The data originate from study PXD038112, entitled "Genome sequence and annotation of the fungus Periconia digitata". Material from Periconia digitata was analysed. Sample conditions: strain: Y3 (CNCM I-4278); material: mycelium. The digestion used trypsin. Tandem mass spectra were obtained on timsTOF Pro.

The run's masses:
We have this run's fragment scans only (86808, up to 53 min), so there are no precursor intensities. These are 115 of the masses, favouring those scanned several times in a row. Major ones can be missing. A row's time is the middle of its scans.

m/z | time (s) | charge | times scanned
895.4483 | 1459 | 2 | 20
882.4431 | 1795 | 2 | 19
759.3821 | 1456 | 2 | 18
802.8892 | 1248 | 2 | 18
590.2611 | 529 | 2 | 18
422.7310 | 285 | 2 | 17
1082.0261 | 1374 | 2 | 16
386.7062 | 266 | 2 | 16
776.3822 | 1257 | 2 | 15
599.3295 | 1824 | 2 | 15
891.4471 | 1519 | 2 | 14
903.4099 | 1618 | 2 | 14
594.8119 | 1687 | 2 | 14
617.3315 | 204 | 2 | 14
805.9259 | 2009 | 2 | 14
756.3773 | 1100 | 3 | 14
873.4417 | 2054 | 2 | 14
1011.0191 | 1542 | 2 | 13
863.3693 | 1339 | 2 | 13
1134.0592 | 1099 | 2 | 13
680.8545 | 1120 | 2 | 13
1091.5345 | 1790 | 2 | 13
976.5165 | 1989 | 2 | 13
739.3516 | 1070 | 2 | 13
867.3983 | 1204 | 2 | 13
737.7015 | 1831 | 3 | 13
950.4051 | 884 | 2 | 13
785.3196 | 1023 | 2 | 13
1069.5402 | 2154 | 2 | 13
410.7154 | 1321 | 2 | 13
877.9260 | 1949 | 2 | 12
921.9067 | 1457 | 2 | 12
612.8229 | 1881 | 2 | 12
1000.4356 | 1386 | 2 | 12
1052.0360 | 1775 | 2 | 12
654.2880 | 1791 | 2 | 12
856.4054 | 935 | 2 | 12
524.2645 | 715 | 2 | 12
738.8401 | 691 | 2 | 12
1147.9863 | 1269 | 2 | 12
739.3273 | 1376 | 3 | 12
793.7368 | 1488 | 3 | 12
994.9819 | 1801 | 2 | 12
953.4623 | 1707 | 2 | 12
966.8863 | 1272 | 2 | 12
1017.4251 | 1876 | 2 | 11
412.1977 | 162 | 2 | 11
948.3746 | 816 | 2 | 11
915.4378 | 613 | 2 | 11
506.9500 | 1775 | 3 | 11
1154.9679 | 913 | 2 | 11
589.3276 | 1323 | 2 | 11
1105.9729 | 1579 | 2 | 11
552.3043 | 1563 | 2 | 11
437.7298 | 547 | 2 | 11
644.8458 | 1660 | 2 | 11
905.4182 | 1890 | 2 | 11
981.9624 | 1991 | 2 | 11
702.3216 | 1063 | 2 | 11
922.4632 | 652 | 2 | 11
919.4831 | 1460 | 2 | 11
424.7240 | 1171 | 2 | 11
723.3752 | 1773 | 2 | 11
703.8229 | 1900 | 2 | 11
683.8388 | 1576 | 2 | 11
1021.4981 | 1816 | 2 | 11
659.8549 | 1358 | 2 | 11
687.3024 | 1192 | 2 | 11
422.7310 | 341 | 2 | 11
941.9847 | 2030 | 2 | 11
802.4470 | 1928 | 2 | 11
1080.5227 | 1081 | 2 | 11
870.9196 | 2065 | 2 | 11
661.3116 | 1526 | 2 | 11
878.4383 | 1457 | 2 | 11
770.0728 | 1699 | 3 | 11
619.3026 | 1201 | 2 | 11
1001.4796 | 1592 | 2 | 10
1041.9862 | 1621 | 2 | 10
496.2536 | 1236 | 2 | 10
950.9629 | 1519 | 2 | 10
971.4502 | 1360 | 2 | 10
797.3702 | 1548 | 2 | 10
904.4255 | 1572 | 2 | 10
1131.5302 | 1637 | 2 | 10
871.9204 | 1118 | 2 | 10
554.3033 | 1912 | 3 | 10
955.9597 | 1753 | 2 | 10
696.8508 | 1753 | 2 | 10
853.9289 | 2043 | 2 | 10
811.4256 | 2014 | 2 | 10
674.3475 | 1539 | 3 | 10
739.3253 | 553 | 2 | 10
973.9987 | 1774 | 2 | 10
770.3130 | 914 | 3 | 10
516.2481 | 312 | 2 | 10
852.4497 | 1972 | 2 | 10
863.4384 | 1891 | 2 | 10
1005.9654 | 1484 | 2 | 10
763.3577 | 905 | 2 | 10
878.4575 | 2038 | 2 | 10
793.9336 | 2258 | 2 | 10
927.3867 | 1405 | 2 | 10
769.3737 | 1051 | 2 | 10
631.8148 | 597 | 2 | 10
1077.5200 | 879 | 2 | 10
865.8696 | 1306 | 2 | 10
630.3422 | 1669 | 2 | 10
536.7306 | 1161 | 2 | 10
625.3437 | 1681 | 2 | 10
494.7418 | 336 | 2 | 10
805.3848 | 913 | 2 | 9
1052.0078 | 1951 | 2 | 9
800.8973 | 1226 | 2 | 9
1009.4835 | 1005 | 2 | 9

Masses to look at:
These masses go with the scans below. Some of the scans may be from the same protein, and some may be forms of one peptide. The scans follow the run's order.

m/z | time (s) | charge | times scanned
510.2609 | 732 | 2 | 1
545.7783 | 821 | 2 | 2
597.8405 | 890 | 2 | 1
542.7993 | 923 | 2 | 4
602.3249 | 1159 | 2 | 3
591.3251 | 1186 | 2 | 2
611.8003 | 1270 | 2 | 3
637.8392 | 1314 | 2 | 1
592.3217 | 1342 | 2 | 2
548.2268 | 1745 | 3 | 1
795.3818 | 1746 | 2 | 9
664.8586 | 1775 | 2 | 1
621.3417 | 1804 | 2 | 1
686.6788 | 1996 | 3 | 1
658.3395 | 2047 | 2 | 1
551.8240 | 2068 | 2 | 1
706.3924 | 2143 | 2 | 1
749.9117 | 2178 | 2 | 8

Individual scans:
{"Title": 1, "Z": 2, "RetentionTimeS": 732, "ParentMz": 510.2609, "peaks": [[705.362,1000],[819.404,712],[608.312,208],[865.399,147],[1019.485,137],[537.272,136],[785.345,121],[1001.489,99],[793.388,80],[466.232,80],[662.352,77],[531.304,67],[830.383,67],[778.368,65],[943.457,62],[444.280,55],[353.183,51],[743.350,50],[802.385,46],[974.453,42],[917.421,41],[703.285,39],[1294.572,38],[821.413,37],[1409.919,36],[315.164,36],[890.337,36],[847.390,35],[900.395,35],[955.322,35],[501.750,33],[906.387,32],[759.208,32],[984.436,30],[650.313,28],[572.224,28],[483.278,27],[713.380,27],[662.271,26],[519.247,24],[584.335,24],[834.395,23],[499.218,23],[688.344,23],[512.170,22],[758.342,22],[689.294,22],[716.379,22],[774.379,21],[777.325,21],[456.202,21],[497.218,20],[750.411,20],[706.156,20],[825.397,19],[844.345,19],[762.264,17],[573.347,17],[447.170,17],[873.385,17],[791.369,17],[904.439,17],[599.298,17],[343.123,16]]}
Best hit: SINPAAYQR
Conf.: secure
Close rivals: none
Ions assigned: b3 at 315.16, y6^2 at 353.18, y3 at 466.23, parent-17^2 at 501.75, y4 at 537.27, y5 at 608.31, y6-17 at 688.34, y6 at 705.36, y7-17 at 802.39, y7 at 819.40

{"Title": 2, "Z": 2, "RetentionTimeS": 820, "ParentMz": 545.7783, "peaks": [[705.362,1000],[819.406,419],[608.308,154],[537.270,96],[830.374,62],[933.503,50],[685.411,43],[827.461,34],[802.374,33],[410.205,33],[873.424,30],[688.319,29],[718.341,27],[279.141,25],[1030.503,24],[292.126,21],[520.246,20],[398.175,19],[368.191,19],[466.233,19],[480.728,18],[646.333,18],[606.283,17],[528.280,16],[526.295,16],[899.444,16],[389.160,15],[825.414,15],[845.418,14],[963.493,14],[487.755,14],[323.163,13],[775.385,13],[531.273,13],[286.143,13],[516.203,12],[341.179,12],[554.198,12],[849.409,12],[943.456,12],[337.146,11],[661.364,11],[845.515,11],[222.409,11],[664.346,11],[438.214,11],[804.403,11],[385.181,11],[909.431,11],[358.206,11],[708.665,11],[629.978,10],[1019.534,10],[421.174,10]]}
Compared with scan 1, the neutral mass is about 71.03 Da heavier. The peaks in common include scan 1's y3, y4, y5, y6 and y7.
Best hit: ASINPAAYQR
Conf.: secure
Close rivals: none
Ions assigned: y2-17 at 286.14, int YQ at 292.13, b4-18 at 368.19, y7^2 at 410.21, y3 at 466.23, y4-17 at 520.25, y4 at 537.27, y5 at 608.31, y6 at 705.36, y7-17 at 802.37, y7 at 819.41, y9 at 1019.53

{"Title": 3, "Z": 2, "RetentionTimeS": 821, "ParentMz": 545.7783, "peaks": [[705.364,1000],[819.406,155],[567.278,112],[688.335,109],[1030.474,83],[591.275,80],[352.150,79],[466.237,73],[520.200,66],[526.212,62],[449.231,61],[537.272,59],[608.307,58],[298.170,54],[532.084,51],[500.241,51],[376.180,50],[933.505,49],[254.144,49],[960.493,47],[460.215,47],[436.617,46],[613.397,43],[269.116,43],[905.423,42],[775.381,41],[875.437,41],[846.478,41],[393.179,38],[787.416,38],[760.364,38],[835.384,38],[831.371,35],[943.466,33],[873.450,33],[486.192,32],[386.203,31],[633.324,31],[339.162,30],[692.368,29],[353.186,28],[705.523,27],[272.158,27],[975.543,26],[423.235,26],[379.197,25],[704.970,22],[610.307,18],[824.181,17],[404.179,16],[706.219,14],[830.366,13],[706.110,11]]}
The same precursor as scan 2 and at about the same time. Recurring here: scan 2's y3, y4, y5, y6 and y7.
Best hit: ASINPAAYQR
Conf.: secure
Close rivals: none
Ions assigned: b3-18 at 254.14, b3 at 272.16, y6^2 at 353.19, b4 at 386.20, y3 at 466.24, y4 at 537.27, y5-17 at 591.28, y5 at 608.31, y6-17 at 688.34, y6 at 705.36, y7 at 819.41

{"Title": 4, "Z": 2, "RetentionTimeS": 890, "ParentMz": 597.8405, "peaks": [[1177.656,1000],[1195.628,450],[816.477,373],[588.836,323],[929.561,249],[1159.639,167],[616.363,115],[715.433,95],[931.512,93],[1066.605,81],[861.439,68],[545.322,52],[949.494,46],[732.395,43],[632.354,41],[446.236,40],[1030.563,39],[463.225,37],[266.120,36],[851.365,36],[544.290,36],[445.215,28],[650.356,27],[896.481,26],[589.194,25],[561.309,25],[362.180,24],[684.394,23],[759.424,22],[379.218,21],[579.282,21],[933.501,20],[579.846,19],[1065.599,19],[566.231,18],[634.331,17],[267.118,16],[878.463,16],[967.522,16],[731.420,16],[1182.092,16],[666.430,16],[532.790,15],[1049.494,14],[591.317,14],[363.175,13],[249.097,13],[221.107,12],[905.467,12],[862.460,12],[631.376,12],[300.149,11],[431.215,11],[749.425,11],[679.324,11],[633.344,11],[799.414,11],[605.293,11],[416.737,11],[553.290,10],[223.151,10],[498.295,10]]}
Best hit: QHLTVAVEAVK
Conf.: secure
Close rivals: none
Ions assigned: b2-17 at 249.10, b2 at 266.12, b3-17 at 362.18, b8-17^2 at 431.22, b4-17 at 463.23, y5 at 545.32, b5-18 at 561.31, parent-18^2 at 588.84, y6 at 616.36, b6-18 at 632.35, b6-17 at 633.34, b6 at 650.36, y7 at 715.43, b7-18 at 731.42, b7-17 at 732.40, b7 at 749.43, y8 at 816.48, b8-17 at 861.44, b8 at 878.46, y9 at 929.56, b9-18 at 931.51, b9 at 949.49, b10-18 at 1030.56, y10 at 1066.61

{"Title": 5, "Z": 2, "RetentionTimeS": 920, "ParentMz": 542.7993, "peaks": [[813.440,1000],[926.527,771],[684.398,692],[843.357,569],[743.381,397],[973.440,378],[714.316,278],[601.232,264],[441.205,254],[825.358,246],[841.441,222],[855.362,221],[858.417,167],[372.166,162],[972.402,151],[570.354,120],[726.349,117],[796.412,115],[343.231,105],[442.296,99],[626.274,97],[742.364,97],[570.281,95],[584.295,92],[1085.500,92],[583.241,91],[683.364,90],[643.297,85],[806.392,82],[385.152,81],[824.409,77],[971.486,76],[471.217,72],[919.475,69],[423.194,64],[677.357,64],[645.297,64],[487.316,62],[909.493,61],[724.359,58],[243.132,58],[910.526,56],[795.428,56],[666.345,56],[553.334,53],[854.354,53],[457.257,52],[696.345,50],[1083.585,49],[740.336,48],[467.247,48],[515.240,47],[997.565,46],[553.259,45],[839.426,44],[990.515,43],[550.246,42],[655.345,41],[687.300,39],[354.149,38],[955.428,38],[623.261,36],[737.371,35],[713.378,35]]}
Best hit: SALENQVVPK
Conf.: secure
Close rivals: none
Ions assigned: int LE at 243.13, y3 at 343.23, y4 at 442.30, int ENQV at 471.22, b5 at 515.24, y5-17 at 553.33, y5 at 570.35, b6-17 at 626.27, b6 at 643.30, y6 at 684.40, b7-18 at 724.36, b7 at 742.36, y7-18 at 795.43, y7-17 at 796.41, y7 at 813.44, b8-17 at 824.41, b8 at 841.44, y8-17 at 909.49, y8 at 926.53, y9 at 997.57

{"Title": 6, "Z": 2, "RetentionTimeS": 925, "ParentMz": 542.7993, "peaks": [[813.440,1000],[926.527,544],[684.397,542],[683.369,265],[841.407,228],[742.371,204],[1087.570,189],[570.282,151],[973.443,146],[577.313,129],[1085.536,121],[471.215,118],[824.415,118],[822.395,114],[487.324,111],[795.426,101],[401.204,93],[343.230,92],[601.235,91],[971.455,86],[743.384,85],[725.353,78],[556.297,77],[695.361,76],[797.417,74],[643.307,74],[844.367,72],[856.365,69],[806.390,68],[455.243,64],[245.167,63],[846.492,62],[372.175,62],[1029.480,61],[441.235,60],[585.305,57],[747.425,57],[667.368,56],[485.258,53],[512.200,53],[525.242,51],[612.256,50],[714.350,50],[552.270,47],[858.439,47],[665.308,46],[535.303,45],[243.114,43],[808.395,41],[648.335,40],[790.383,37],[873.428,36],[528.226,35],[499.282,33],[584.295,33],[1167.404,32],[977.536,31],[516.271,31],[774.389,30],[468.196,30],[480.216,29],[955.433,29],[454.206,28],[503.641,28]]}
The same precursor as scan 5 and at about the same time. Shared peaks include scan 5's b6, b7, y3, y6, y7 and y8.
Best hit: SALENQVVPK
Conf.: secure
Close rivals: none
Ions assigned: y3 at 343.23, b4 at 401.20, int ENQV at 471.22, y9^2 at 499.28, b6 at 643.31, y6-17 at 667.37, y6 at 684.40, b7-17 at 725.35, b7 at 742.37, y7-18 at 795.43, y7 at 813.44, b8-17 at 824.42, y8 at 926.53

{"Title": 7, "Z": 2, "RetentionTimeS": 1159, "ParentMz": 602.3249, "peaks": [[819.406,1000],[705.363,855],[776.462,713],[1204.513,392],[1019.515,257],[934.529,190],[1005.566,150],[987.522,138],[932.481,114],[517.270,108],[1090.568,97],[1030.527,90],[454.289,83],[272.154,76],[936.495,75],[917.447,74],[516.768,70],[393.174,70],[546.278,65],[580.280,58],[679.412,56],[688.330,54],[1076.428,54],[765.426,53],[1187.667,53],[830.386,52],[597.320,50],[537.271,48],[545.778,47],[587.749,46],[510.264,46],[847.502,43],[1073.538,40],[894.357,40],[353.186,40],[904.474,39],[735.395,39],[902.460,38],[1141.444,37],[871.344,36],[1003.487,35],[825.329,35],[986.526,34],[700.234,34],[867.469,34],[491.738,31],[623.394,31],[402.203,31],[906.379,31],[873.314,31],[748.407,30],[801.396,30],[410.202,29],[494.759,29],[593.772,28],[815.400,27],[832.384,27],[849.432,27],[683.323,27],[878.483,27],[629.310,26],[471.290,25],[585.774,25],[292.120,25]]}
Relative to scan 2, this peptide measures about 113.09 Da heavier. Shared peaks include scan 2's y4, y6, y7, y7^2 and y9.
Best hit: IASINPAAYQR
Conf.: secure
Close rivals: none
Ions assigned: b3 at 272.15, y6^2 at 353.19, y7^2 at 410.20, y9^2 at 510.26, y4 at 537.27, y10^2 at 545.78, y6-17 at 688.33, y6 at 705.36, y7 at 819.41, y8 at 932.48, y9 at 1019.52, y10-17 at 1073.54, y10 at 1090.57

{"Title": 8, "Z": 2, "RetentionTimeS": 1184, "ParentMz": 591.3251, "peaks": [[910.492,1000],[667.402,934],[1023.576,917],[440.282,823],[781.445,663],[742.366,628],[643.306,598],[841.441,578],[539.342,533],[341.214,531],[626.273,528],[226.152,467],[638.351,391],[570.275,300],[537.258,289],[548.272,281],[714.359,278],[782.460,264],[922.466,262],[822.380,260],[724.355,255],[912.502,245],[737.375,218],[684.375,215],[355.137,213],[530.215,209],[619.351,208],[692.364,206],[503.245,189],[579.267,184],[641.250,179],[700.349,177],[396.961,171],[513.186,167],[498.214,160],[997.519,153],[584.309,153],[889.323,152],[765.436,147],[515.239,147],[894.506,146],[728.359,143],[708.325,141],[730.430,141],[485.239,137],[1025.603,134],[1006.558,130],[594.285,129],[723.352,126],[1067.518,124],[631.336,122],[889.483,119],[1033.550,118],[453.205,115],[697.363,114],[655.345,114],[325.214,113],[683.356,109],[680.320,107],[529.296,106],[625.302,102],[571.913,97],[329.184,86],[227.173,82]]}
Compared with scan 5, this peptide measures about 97.05 Da heavier. Shared peaks include that scan's b5, b6, b7 and b8. Shifted by that mass: that scan's y3 to 440.28 (y4 here), y4 to 539.34 (y5 here), y5 to 667.40 (y6 here), y6 to 781.45 (y7 here), y7 to 910.49 (y8 here).
Best hit: SALENQVVPKP
Conf.: secure
Close rivals: none
Ions assigned: y2-18 at 226.15, y3 at 341.21, y4 at 440.28, b5-17 at 498.21, b5 at 515.24, y5 at 539.34, b6-17 at 626.27, b6 at 643.31, y6 at 667.40, b7-18 at 724.36, b7 at 742.37, y7 at 781.45, b8 at 841.44, y8 at 910.49, y9-17 at 1006.56, y9 at 1023.58

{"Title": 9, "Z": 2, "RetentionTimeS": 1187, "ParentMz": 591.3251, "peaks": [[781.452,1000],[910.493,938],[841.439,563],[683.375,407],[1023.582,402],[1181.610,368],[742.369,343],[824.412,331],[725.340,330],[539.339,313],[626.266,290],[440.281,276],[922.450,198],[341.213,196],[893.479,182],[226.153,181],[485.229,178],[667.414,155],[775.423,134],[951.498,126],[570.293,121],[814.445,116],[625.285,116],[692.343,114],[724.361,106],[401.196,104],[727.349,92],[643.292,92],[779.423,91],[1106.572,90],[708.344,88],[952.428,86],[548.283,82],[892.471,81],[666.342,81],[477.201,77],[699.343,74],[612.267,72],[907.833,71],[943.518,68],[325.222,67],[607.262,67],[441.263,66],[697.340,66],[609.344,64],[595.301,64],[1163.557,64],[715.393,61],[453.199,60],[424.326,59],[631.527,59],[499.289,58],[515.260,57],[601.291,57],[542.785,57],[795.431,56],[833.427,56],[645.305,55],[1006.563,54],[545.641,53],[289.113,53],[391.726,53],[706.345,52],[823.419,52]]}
The same precursor as scan 8 and at about the same time. Shared peaks include scan 8's b7, b8, y3, y4, y6, y7, y8 and y9.
Best hit: SALENQVVPKP
Conf.: secure
Close rivals: none
Ions assigned: y2-18 at 226.15, int VPK at 325.22, y3 at 341.21, b4 at 401.20, y4 at 440.28, int LENQ at 485.23, b6-18 at 625.29, b6-17 at 626.27, b6 at 643.29, y6 at 667.41, b7-18 at 724.36, b7-17 at 725.34, b7 at 742.37, y7 at 781.45, b8-18 at 823.42, b8-17 at 824.41, b8 at 841.44, y8-18 at 892.47, y8-17 at 893.48, y8 at 910.49, y9-17 at 1006.56, y9 at 1023.58

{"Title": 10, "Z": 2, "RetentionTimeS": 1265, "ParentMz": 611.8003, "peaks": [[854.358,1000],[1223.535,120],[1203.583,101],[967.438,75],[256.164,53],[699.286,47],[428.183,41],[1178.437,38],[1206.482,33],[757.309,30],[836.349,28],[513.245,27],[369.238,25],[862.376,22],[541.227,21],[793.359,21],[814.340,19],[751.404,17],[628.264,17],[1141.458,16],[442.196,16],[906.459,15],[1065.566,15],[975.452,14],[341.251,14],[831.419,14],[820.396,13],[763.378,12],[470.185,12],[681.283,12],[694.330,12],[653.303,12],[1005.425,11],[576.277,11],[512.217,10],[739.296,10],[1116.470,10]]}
Best hit: AALLPEDAGAASH
Conf.: secure
Close rivals: none
Ions assigned: b3 at 256.16, y5 at 442.20, int PEDAG at 470.19, y6 at 513.25, y12^2 at 576.28, y7 at 628.26, y8-18 at 739.30, y8 at 757.31, b8-18 at 763.38, y9-18 at 836.35, y9 at 854.36, y10 at 967.44

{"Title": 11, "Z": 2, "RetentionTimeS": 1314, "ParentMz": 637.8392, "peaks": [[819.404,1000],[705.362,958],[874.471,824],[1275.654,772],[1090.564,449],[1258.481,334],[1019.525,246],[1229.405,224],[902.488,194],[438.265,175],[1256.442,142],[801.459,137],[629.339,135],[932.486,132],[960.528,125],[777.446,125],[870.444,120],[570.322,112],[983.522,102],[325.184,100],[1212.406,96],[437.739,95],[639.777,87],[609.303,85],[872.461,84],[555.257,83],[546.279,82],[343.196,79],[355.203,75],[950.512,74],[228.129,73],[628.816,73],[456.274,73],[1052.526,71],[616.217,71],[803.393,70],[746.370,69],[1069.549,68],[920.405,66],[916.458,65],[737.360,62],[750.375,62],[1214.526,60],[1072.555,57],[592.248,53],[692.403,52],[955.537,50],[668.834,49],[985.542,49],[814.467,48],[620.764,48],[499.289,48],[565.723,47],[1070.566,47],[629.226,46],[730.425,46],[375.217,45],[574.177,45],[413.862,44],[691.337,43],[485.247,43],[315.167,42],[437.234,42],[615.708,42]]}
Against scan 7, the neutral mass is about 71.03 Da heavier. Recurring here: scan 7's y6, y7, y8, y9 and y10.
Best hit: AIASINPAAYQR
Conf.: probable
Close rivals: none
Ions assigned: int SIN at 315.17, b4-18 at 325.18, b4 at 343.20, b5-18 at 438.27, b5 at 456.27, b6 at 570.32, parent-17^2 at 629.34, y6 at 705.36, y7 at 819.40, y8 at 932.49, y9 at 1019.53, y10-18 at 1072.56, y10 at 1090.56

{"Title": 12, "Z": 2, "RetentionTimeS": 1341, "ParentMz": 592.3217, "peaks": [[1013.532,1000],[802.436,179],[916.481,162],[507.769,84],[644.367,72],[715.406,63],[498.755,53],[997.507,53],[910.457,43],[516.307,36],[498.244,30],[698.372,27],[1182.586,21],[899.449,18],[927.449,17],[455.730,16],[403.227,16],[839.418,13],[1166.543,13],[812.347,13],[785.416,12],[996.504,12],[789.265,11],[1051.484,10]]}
Best hit: GIPNSAQLIDR
Conf.: secure
Close rivals: none
Ions assigned: y3 at 403.23, y9-17^2 at 498.76, y4 at 516.31, y5 at 644.37, y6-17 at 698.37, y6 at 715.41, y7-17 at 785.42, y7 at 802.44, y8-17 at 899.45, y8 at 916.48, y9-17 at 996.50, y9 at 1013.53

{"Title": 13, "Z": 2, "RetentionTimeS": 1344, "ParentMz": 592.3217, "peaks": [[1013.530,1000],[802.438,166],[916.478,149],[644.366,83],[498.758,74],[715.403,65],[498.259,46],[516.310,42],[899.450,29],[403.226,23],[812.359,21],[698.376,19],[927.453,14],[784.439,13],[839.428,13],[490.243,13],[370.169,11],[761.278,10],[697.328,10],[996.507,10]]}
Same precursor as scan 12 and at about the same time. Shared peaks include scan 12's y3, y4, y5, y6, y7, y8 and y9.
Best hit: GIPNSAQLIDR
Conf.: secure
Close rivals: none
Ions assigned: int PNSA at 370.17, y3 at 403.23, y9-18^2 at 498.26, y9-17^2 at 498.76, y4 at 516.31, y5 at 644.37, y6-17 at 698.38, y6 at 715.40, y7 at 802.44, y8-17 at 899.45, y8 at 916.48, y9-17 at 996.51, y9 at 1013.53

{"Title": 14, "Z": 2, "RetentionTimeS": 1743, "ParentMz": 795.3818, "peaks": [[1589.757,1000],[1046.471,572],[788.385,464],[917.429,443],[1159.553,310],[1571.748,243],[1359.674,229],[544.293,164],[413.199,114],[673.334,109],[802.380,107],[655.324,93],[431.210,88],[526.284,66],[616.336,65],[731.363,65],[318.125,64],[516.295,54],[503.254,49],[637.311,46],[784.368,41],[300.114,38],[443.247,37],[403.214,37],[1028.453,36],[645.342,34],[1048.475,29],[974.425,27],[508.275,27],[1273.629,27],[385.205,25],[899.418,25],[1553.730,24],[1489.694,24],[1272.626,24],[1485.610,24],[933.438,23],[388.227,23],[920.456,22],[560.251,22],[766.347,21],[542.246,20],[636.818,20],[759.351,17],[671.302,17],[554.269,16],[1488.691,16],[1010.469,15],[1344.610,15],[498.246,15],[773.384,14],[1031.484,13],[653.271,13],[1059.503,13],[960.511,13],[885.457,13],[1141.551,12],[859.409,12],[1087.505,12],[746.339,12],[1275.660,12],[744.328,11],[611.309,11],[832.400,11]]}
Best hit: TESLLEEGDLDAAAR
Conf.: secure
Close rivals: none
Ions assigned: b3-18 at 300.11, b3 at 318.13, y4 at 388.23, a4 at 403.21, b4-18 at 413.20, b4 at 431.21, int ESLL at 443.25, y5 at 503.25, a5 at 516.30, b5-18 at 526.28, b5 at 544.29, y6 at 616.34, y12^2 at 636.82, a6 at 645.34, b6-18 at 655.32, b6 at 673.33, y7 at 731.36, b7-18 at 784.37, y8 at 788.39, b7 at 802.38, b8 at 859.41, y9-18 at 899.42, y9 at 917.43, b9 at 974.43, y10-18 at 1028.45, y10 at 1046.47, b10 at 1087.51, y11-18 at 1141.55, y11 at 1159.55, y12 at 1272.63, y12 iso1 at 1273.63, b13 at 1344.61, y13 at 1359.67, y14 at 1488.69, y14 iso1 at 1489.69, parent at 1589.76

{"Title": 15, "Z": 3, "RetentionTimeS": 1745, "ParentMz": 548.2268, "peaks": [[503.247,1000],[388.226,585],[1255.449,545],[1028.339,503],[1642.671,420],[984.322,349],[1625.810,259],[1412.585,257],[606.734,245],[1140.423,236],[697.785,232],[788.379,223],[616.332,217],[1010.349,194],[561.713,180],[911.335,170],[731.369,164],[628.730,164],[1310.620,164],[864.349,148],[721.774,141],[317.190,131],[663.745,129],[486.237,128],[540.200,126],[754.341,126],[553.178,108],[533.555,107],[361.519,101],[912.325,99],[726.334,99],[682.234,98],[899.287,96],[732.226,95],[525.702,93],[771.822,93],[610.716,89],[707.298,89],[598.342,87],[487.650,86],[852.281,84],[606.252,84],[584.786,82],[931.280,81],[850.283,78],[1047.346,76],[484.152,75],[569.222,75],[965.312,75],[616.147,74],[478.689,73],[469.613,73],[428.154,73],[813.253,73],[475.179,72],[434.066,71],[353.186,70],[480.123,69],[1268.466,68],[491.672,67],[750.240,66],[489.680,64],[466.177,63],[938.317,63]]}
Relative to scan 14, the neutral mass is about 52.91 Da heavier. Shared peaks include that scan's y4, y5, y6, y7 and y8. Shifted by that mass: scan 14's b8 to 912.33, b10 to 1140.42, y13 to 1412.59.
Best hit: TESLLEEGDLDAAAR, carrying an iron(III) ion in place of three protons (+52.911 Da) at an undetermined site
Conf.: probable
Close rivals: none
Ions assigned: y3 at 317.19, y4 at 388.23, y5-17 at 486.24, y5 at 503.25, y6-18 at 598.34, y11^2 at 606.73, y6 at 616.33, y13-18^2 at 697.79, y7 at 731.37, y8 at 788.38, b8 at 912.33, b10 at 1140.42, b11 at 1255.45, y13 at 1412.59, parent at 1642.67

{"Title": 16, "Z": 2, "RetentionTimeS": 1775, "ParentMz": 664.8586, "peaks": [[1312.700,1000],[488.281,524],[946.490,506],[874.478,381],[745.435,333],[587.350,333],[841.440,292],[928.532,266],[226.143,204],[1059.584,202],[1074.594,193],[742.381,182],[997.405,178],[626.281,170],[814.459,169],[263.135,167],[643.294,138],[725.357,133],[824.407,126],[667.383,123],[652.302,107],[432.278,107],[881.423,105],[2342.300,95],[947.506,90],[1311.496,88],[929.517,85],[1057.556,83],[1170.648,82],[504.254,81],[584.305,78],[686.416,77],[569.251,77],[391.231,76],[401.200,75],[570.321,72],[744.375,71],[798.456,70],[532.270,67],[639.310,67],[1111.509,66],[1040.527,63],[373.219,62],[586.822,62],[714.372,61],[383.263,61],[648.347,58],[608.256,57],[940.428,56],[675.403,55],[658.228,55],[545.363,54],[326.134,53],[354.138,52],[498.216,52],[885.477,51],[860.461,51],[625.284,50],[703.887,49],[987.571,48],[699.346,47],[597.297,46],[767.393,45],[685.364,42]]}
Relative to scan 8, the neutral mass is about 147.07 Da heavier. Shared peaks include scan 8's b6, b7 and b8. Shifted by that mass: that scan's y3 to 488.28 (y4 here), y4 to 587.35 (y5 here), y5 to 686.42 (y6 here), y7 to 928.53 (y8 here), y8 to 1057.56 (y9 here).
Best hit: SALENQVVPKPF
Conf.: secure
Close rivals: none
Ions assigned: y2 at 263.14, y3-18 at 373.22, y3 at 391.23, b4 at 401.20, y4 at 488.28, b5-17 at 498.22, y5-17 at 570.32, y5 at 587.35, b6-18 at 625.28, b6-17 at 626.28, b6 at 643.29, y6 at 686.42, a7 at 714.37, b7-17 at 725.36, b7 at 742.38, b8-17 at 824.41, b8 at 841.44, y8 at 928.53, y9-17 at 1040.53, y9 at 1057.56, y10 at 1170.65

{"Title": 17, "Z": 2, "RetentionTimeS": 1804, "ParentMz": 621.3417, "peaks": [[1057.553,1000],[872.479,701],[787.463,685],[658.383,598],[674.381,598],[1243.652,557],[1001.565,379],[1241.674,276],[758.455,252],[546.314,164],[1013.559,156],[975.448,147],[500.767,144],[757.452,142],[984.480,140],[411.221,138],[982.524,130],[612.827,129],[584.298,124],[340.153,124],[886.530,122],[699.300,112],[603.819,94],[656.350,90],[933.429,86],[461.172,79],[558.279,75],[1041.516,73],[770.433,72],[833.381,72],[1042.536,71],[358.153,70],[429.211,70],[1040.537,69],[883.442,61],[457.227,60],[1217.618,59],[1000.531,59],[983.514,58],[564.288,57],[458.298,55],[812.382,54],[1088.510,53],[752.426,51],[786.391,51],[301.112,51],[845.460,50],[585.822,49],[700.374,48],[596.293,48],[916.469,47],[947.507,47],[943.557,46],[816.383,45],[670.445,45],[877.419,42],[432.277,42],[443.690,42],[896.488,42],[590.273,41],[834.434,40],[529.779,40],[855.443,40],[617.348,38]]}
Best hit: AIGQDVEAVLAR
Conf.: secure
Close rivals: none
Ions assigned: int GQD at 301.11, y9^2 at 500.77, b6 at 584.30, y11^2 at 585.82, parent-17^2 at 612.83, y6 at 658.38, y7 at 757.45, y8-17 at 855.44, y8 at 872.48, b9 at 883.44, y9-18 at 982.52, y9-17 at 983.51, y9 at 1000.53, y10 at 1057.55, parent at 1241.67

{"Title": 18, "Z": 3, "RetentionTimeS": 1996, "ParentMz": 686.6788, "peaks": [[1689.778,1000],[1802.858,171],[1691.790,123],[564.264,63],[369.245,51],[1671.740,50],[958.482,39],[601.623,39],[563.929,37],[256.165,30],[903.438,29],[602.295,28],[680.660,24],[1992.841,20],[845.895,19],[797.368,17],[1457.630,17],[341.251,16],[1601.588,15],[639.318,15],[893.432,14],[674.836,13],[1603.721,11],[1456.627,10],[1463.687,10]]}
Compared with scan 10, the neutral mass is about 835.43 Da heavier. Shared peaks include scan 10's b3. Moved by the same mass: scan 10's y7 to 1463.69 (y15 here), y9 to 1689.78 (y17 here), y10 to 1802.86 (y18 here).
Best hit: AALLPEDAGAASHLASFAMSK
Conf.: probable
Close rivals: none
Ions assigned: b3 at 256.17, a4 at 341.25, b4 at 369.25, y18^3 at 601.62, y12-17^2 at 602.30, y13^2 at 639.32, y14^2 at 674.84, y18-17^2 at 893.43, y19^2 at 958.48, y15 at 1463.69, y17 at 1689.78, y18 at 1802.86

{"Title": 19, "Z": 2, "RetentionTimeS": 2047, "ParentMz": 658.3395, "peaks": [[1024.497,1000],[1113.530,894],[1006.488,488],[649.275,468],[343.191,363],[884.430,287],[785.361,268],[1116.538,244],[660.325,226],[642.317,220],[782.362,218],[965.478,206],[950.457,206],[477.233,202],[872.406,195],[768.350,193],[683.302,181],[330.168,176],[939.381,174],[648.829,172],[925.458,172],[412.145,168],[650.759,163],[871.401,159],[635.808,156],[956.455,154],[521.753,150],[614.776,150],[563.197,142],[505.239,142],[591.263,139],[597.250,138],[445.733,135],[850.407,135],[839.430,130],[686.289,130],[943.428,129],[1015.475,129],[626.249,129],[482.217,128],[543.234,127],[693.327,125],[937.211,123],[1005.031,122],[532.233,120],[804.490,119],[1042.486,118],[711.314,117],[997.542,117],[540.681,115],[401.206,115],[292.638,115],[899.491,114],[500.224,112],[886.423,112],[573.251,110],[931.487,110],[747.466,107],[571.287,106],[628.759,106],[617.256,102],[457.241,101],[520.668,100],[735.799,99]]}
Best hit: EIAADDAVVSAAIA
Conf.: favoured
Close rivals: none
Ions assigned: b5-18 at 482.22, b5 at 500.22, b6-18 at 597.25, b7 at 686.29, b8 at 785.36, b9 at 884.43, y10 at 931.49, b11-18 at 1024.50, b11 at 1042.49, b12 at 1113.53

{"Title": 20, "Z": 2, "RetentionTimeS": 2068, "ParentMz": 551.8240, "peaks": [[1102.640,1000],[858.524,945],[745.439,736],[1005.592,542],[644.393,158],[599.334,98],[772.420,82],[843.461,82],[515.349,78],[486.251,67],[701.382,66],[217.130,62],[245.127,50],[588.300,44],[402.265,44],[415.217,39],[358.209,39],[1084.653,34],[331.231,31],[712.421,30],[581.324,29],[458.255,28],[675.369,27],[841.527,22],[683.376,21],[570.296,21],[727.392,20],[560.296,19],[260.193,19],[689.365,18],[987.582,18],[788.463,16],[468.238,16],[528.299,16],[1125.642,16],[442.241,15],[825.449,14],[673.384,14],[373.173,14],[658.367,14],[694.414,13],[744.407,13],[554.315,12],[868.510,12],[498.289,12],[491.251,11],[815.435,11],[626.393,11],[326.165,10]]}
Best hit: PFITELAALK
Conf.: secure
Close rivals: none
Ions assigned: a2 at 217.13, b2 at 245.13, y2 at 260.19, y3 at 331.23, b3 at 358.21, y4 at 402.27, int TELA at 415.22, y5 at 515.35, b5-18 at 570.30, b5 at 588.30, y6 at 644.39, a6 at 673.38, b6-18 at 683.38, b6 at 701.38, y7 at 745.44, b7 at 772.42, b8-18 at 825.45, b8 at 843.46, y8 at 858.52, y9-18 at 987.58, y9 at 1005.59, parent at 1102.64

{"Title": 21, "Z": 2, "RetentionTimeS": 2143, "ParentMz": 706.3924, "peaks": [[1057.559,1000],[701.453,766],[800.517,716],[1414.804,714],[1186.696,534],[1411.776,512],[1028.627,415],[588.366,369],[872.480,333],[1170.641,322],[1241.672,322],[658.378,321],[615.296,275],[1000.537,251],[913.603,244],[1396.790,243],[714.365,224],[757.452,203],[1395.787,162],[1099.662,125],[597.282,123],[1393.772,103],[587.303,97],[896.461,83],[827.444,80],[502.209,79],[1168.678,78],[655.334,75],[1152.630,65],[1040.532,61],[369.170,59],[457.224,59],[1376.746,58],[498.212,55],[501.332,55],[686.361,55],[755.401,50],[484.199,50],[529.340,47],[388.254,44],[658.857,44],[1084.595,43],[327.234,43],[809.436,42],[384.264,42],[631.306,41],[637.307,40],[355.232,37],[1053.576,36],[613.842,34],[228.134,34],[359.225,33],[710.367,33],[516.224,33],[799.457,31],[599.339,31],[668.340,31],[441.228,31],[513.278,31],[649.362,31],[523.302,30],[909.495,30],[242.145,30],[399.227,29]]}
Relative to scan 17, this peptide measures about 170.10 Da heavier. Recurring here: that scan's y6, y7, y8, y9 and y10.
Best hit: GLAIGQDVEAVLAR
Conf.: secure
Close rivals: none
Ions assigned: b3 at 242.15, b4 at 355.23, y5 at 529.34, b7 at 655.33, y6 at 658.38, y7 at 757.45, y8 at 872.48, y9 at 1000.54, y10-17 at 1040.53, y10 at 1057.56, y11-18 at 1152.63, y11 at 1170.64, y12 at 1241.67, parent at 1411.78

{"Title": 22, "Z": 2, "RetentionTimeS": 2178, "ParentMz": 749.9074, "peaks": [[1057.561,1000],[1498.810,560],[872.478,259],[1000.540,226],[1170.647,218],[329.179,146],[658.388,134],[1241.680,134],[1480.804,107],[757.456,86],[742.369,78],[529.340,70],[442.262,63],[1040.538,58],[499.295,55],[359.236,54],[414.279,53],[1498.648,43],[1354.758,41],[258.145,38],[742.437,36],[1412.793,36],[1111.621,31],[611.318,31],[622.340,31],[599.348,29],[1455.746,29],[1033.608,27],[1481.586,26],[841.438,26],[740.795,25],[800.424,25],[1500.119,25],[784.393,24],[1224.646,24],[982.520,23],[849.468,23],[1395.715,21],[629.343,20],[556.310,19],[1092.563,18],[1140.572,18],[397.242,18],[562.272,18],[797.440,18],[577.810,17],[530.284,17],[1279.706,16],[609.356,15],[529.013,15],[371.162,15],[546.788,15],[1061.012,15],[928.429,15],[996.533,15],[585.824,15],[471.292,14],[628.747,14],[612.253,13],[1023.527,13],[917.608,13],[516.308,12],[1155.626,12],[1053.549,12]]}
Against scan 21, this peptide measures about 87.03 Da heavier. The peaks in common include that scan's y5, y6, y7, y8, y9, y10, y11 and y12. Shifted by that mass: that scan's b3 to 329.18 (b4 here), b4 to 442.26 (b5 here), b7 to 742.37 (b8 here).
Best hit: SGLAIGQDVEAVLAR
Conf.: secure
Close rivals: none
Ions assigned: b3 at 258.15, b4 at 329.18, y3 at 359.24, b5 at 442.26, a6 at 471.29, b6 at 499.30, y5 at 529.34, y11^2 at 585.82, y6 at 658.39, b8 at 742.37, y7 at 757.46, b9 at 841.44, y8 at 872.48, y9-18 at 982.52, y9 at 1000.54, b11-18 at 1023.53, y10-17 at 1040.54, y10 at 1057.56, b12 at 1140.57, y11 at 1170.65, y12-17 at 1224.65, y12 at 1241.68, y13 at 1354.76, parent at 1498.81

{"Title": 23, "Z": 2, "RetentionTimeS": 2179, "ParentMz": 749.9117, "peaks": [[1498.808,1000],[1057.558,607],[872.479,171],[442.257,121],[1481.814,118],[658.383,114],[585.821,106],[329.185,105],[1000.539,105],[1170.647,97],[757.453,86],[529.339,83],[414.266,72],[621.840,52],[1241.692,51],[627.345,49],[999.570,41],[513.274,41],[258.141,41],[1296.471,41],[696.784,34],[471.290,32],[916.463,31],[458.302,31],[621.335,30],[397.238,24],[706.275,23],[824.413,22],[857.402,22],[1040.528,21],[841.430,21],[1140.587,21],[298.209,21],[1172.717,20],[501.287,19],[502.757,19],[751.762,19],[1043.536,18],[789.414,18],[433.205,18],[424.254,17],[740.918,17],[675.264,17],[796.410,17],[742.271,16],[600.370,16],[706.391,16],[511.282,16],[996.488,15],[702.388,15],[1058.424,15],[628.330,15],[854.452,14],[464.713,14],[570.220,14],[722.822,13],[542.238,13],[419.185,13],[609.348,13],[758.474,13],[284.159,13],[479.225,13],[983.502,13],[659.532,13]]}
Same precursor as scan 22 and at about the same time. Shared peaks include that scan's y6, y7, y8, y9, y10, y11, y11^2 and y12.
Best hit: SGLAIGQDVEAVLAR
Conf.: secure
Close rivals: none
Ions assigned: b3 at 258.14, int LAI at 298.21, b4 at 329.19, a5 at 414.27, b5-18 at 424.25, b5 at 442.26, y4 at 458.30, y5 at 529.34, y11^2 at 585.82, y12^2 at 621.34, b7 at 627.35, y6 at 658.38, y14^2 at 706.39, parent-18^2 at 740.92, y7 at 757.45, b9-17 at 824.41, b9 at 841.43, y8-18 at 854.45, y8 at 872.48, y9-17 at 983.50, y9 at 1000.54, y10-17 at 1040.53, y10 at 1057.56, b12 at 1140.59, y11 at 1170.65, y12 at 1241.69, parent at 1498.81

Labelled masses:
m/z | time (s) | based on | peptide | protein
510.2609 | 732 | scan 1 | SINPAAYQR | MICOS complex subunit MIC60 (A0A9W4UI49)
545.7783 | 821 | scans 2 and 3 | ASINPAAYQR | MICOS complex subunit MIC60 (A0A9W4UI49)
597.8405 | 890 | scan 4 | QHLTVAVEAVK | MICOS complex subunit MIC60 (A0A9W4UI49)
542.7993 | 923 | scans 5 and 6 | SALENQVVPK | MICOS complex subunit MIC60 (A0A9W4UI49)
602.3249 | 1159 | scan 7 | IASINPAAYQR | MICOS complex subunit MIC60 (A0A9W4UI49)
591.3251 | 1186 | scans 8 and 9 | SALENQVVPKP | MICOS complex subunit MIC60 (A0A9W4UI49)
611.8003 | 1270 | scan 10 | AALLPEDAGAASH | MICOS complex subunit MIC60 (A0A9W4UI49)
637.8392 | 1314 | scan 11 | AIASINPAAYQR | MICOS complex subunit MIC60 (A0A9W4UI49)
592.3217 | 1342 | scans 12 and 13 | GIPNSAQLIDR | MICOS complex subunit MIC60 (A0A9W4UI49)
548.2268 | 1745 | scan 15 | TESLLEEGDLDAAAR with an iron(III) ion in place of three protons (+52.911 Da); the site is not settled | MICOS complex subunit MIC60 (A0A9W4UI49)
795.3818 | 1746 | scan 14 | TESLLEEGDLDAAAR | MICOS complex subunit MIC60 (A0A9W4UI49)
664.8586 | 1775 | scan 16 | SALENQVVPKPF | MICOS complex subunit MIC60 (A0A9W4UI49)
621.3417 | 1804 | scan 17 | AIGQDVEAVLAR | MICOS complex subunit MIC60 (A0A9W4UI49)
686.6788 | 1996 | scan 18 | AALLPEDAGAASHLASFAMSK | MICOS complex subunit MIC60 (A0A9W4UI49)
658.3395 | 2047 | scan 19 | EIAADDAVVSAAIA (uncertain) | MICOS complex subunit MIC60 (A0A9W4UI49), if the peptide is right
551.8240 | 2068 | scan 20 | PFITELAALK | MICOS complex subunit MIC60 (A0A9W4UI49)
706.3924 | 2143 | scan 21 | GLAIGQDVEAVLAR | MICOS complex subunit MIC60 (A0A9W4UI49)
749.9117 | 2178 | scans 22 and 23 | SGLAIGQDVEAVLAR | MICOS complex subunit MIC60 (A0A9W4UI49)

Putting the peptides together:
- Scans 1, 2, 3, 4, 5, 6, 7, 8, 9, 10, 11, 12, 13, 14, 15, 16, 17, 18, 20, 21, 22 and 23: 16 peptides of MICOS complex subunit MIC60 (PDIGIT_LOCUS9221, A0A9W4UI49). These scans cover residues 104-134, 146-168, 179-199 and 205-234 of its 279 residues. Scan 19 may belong here too.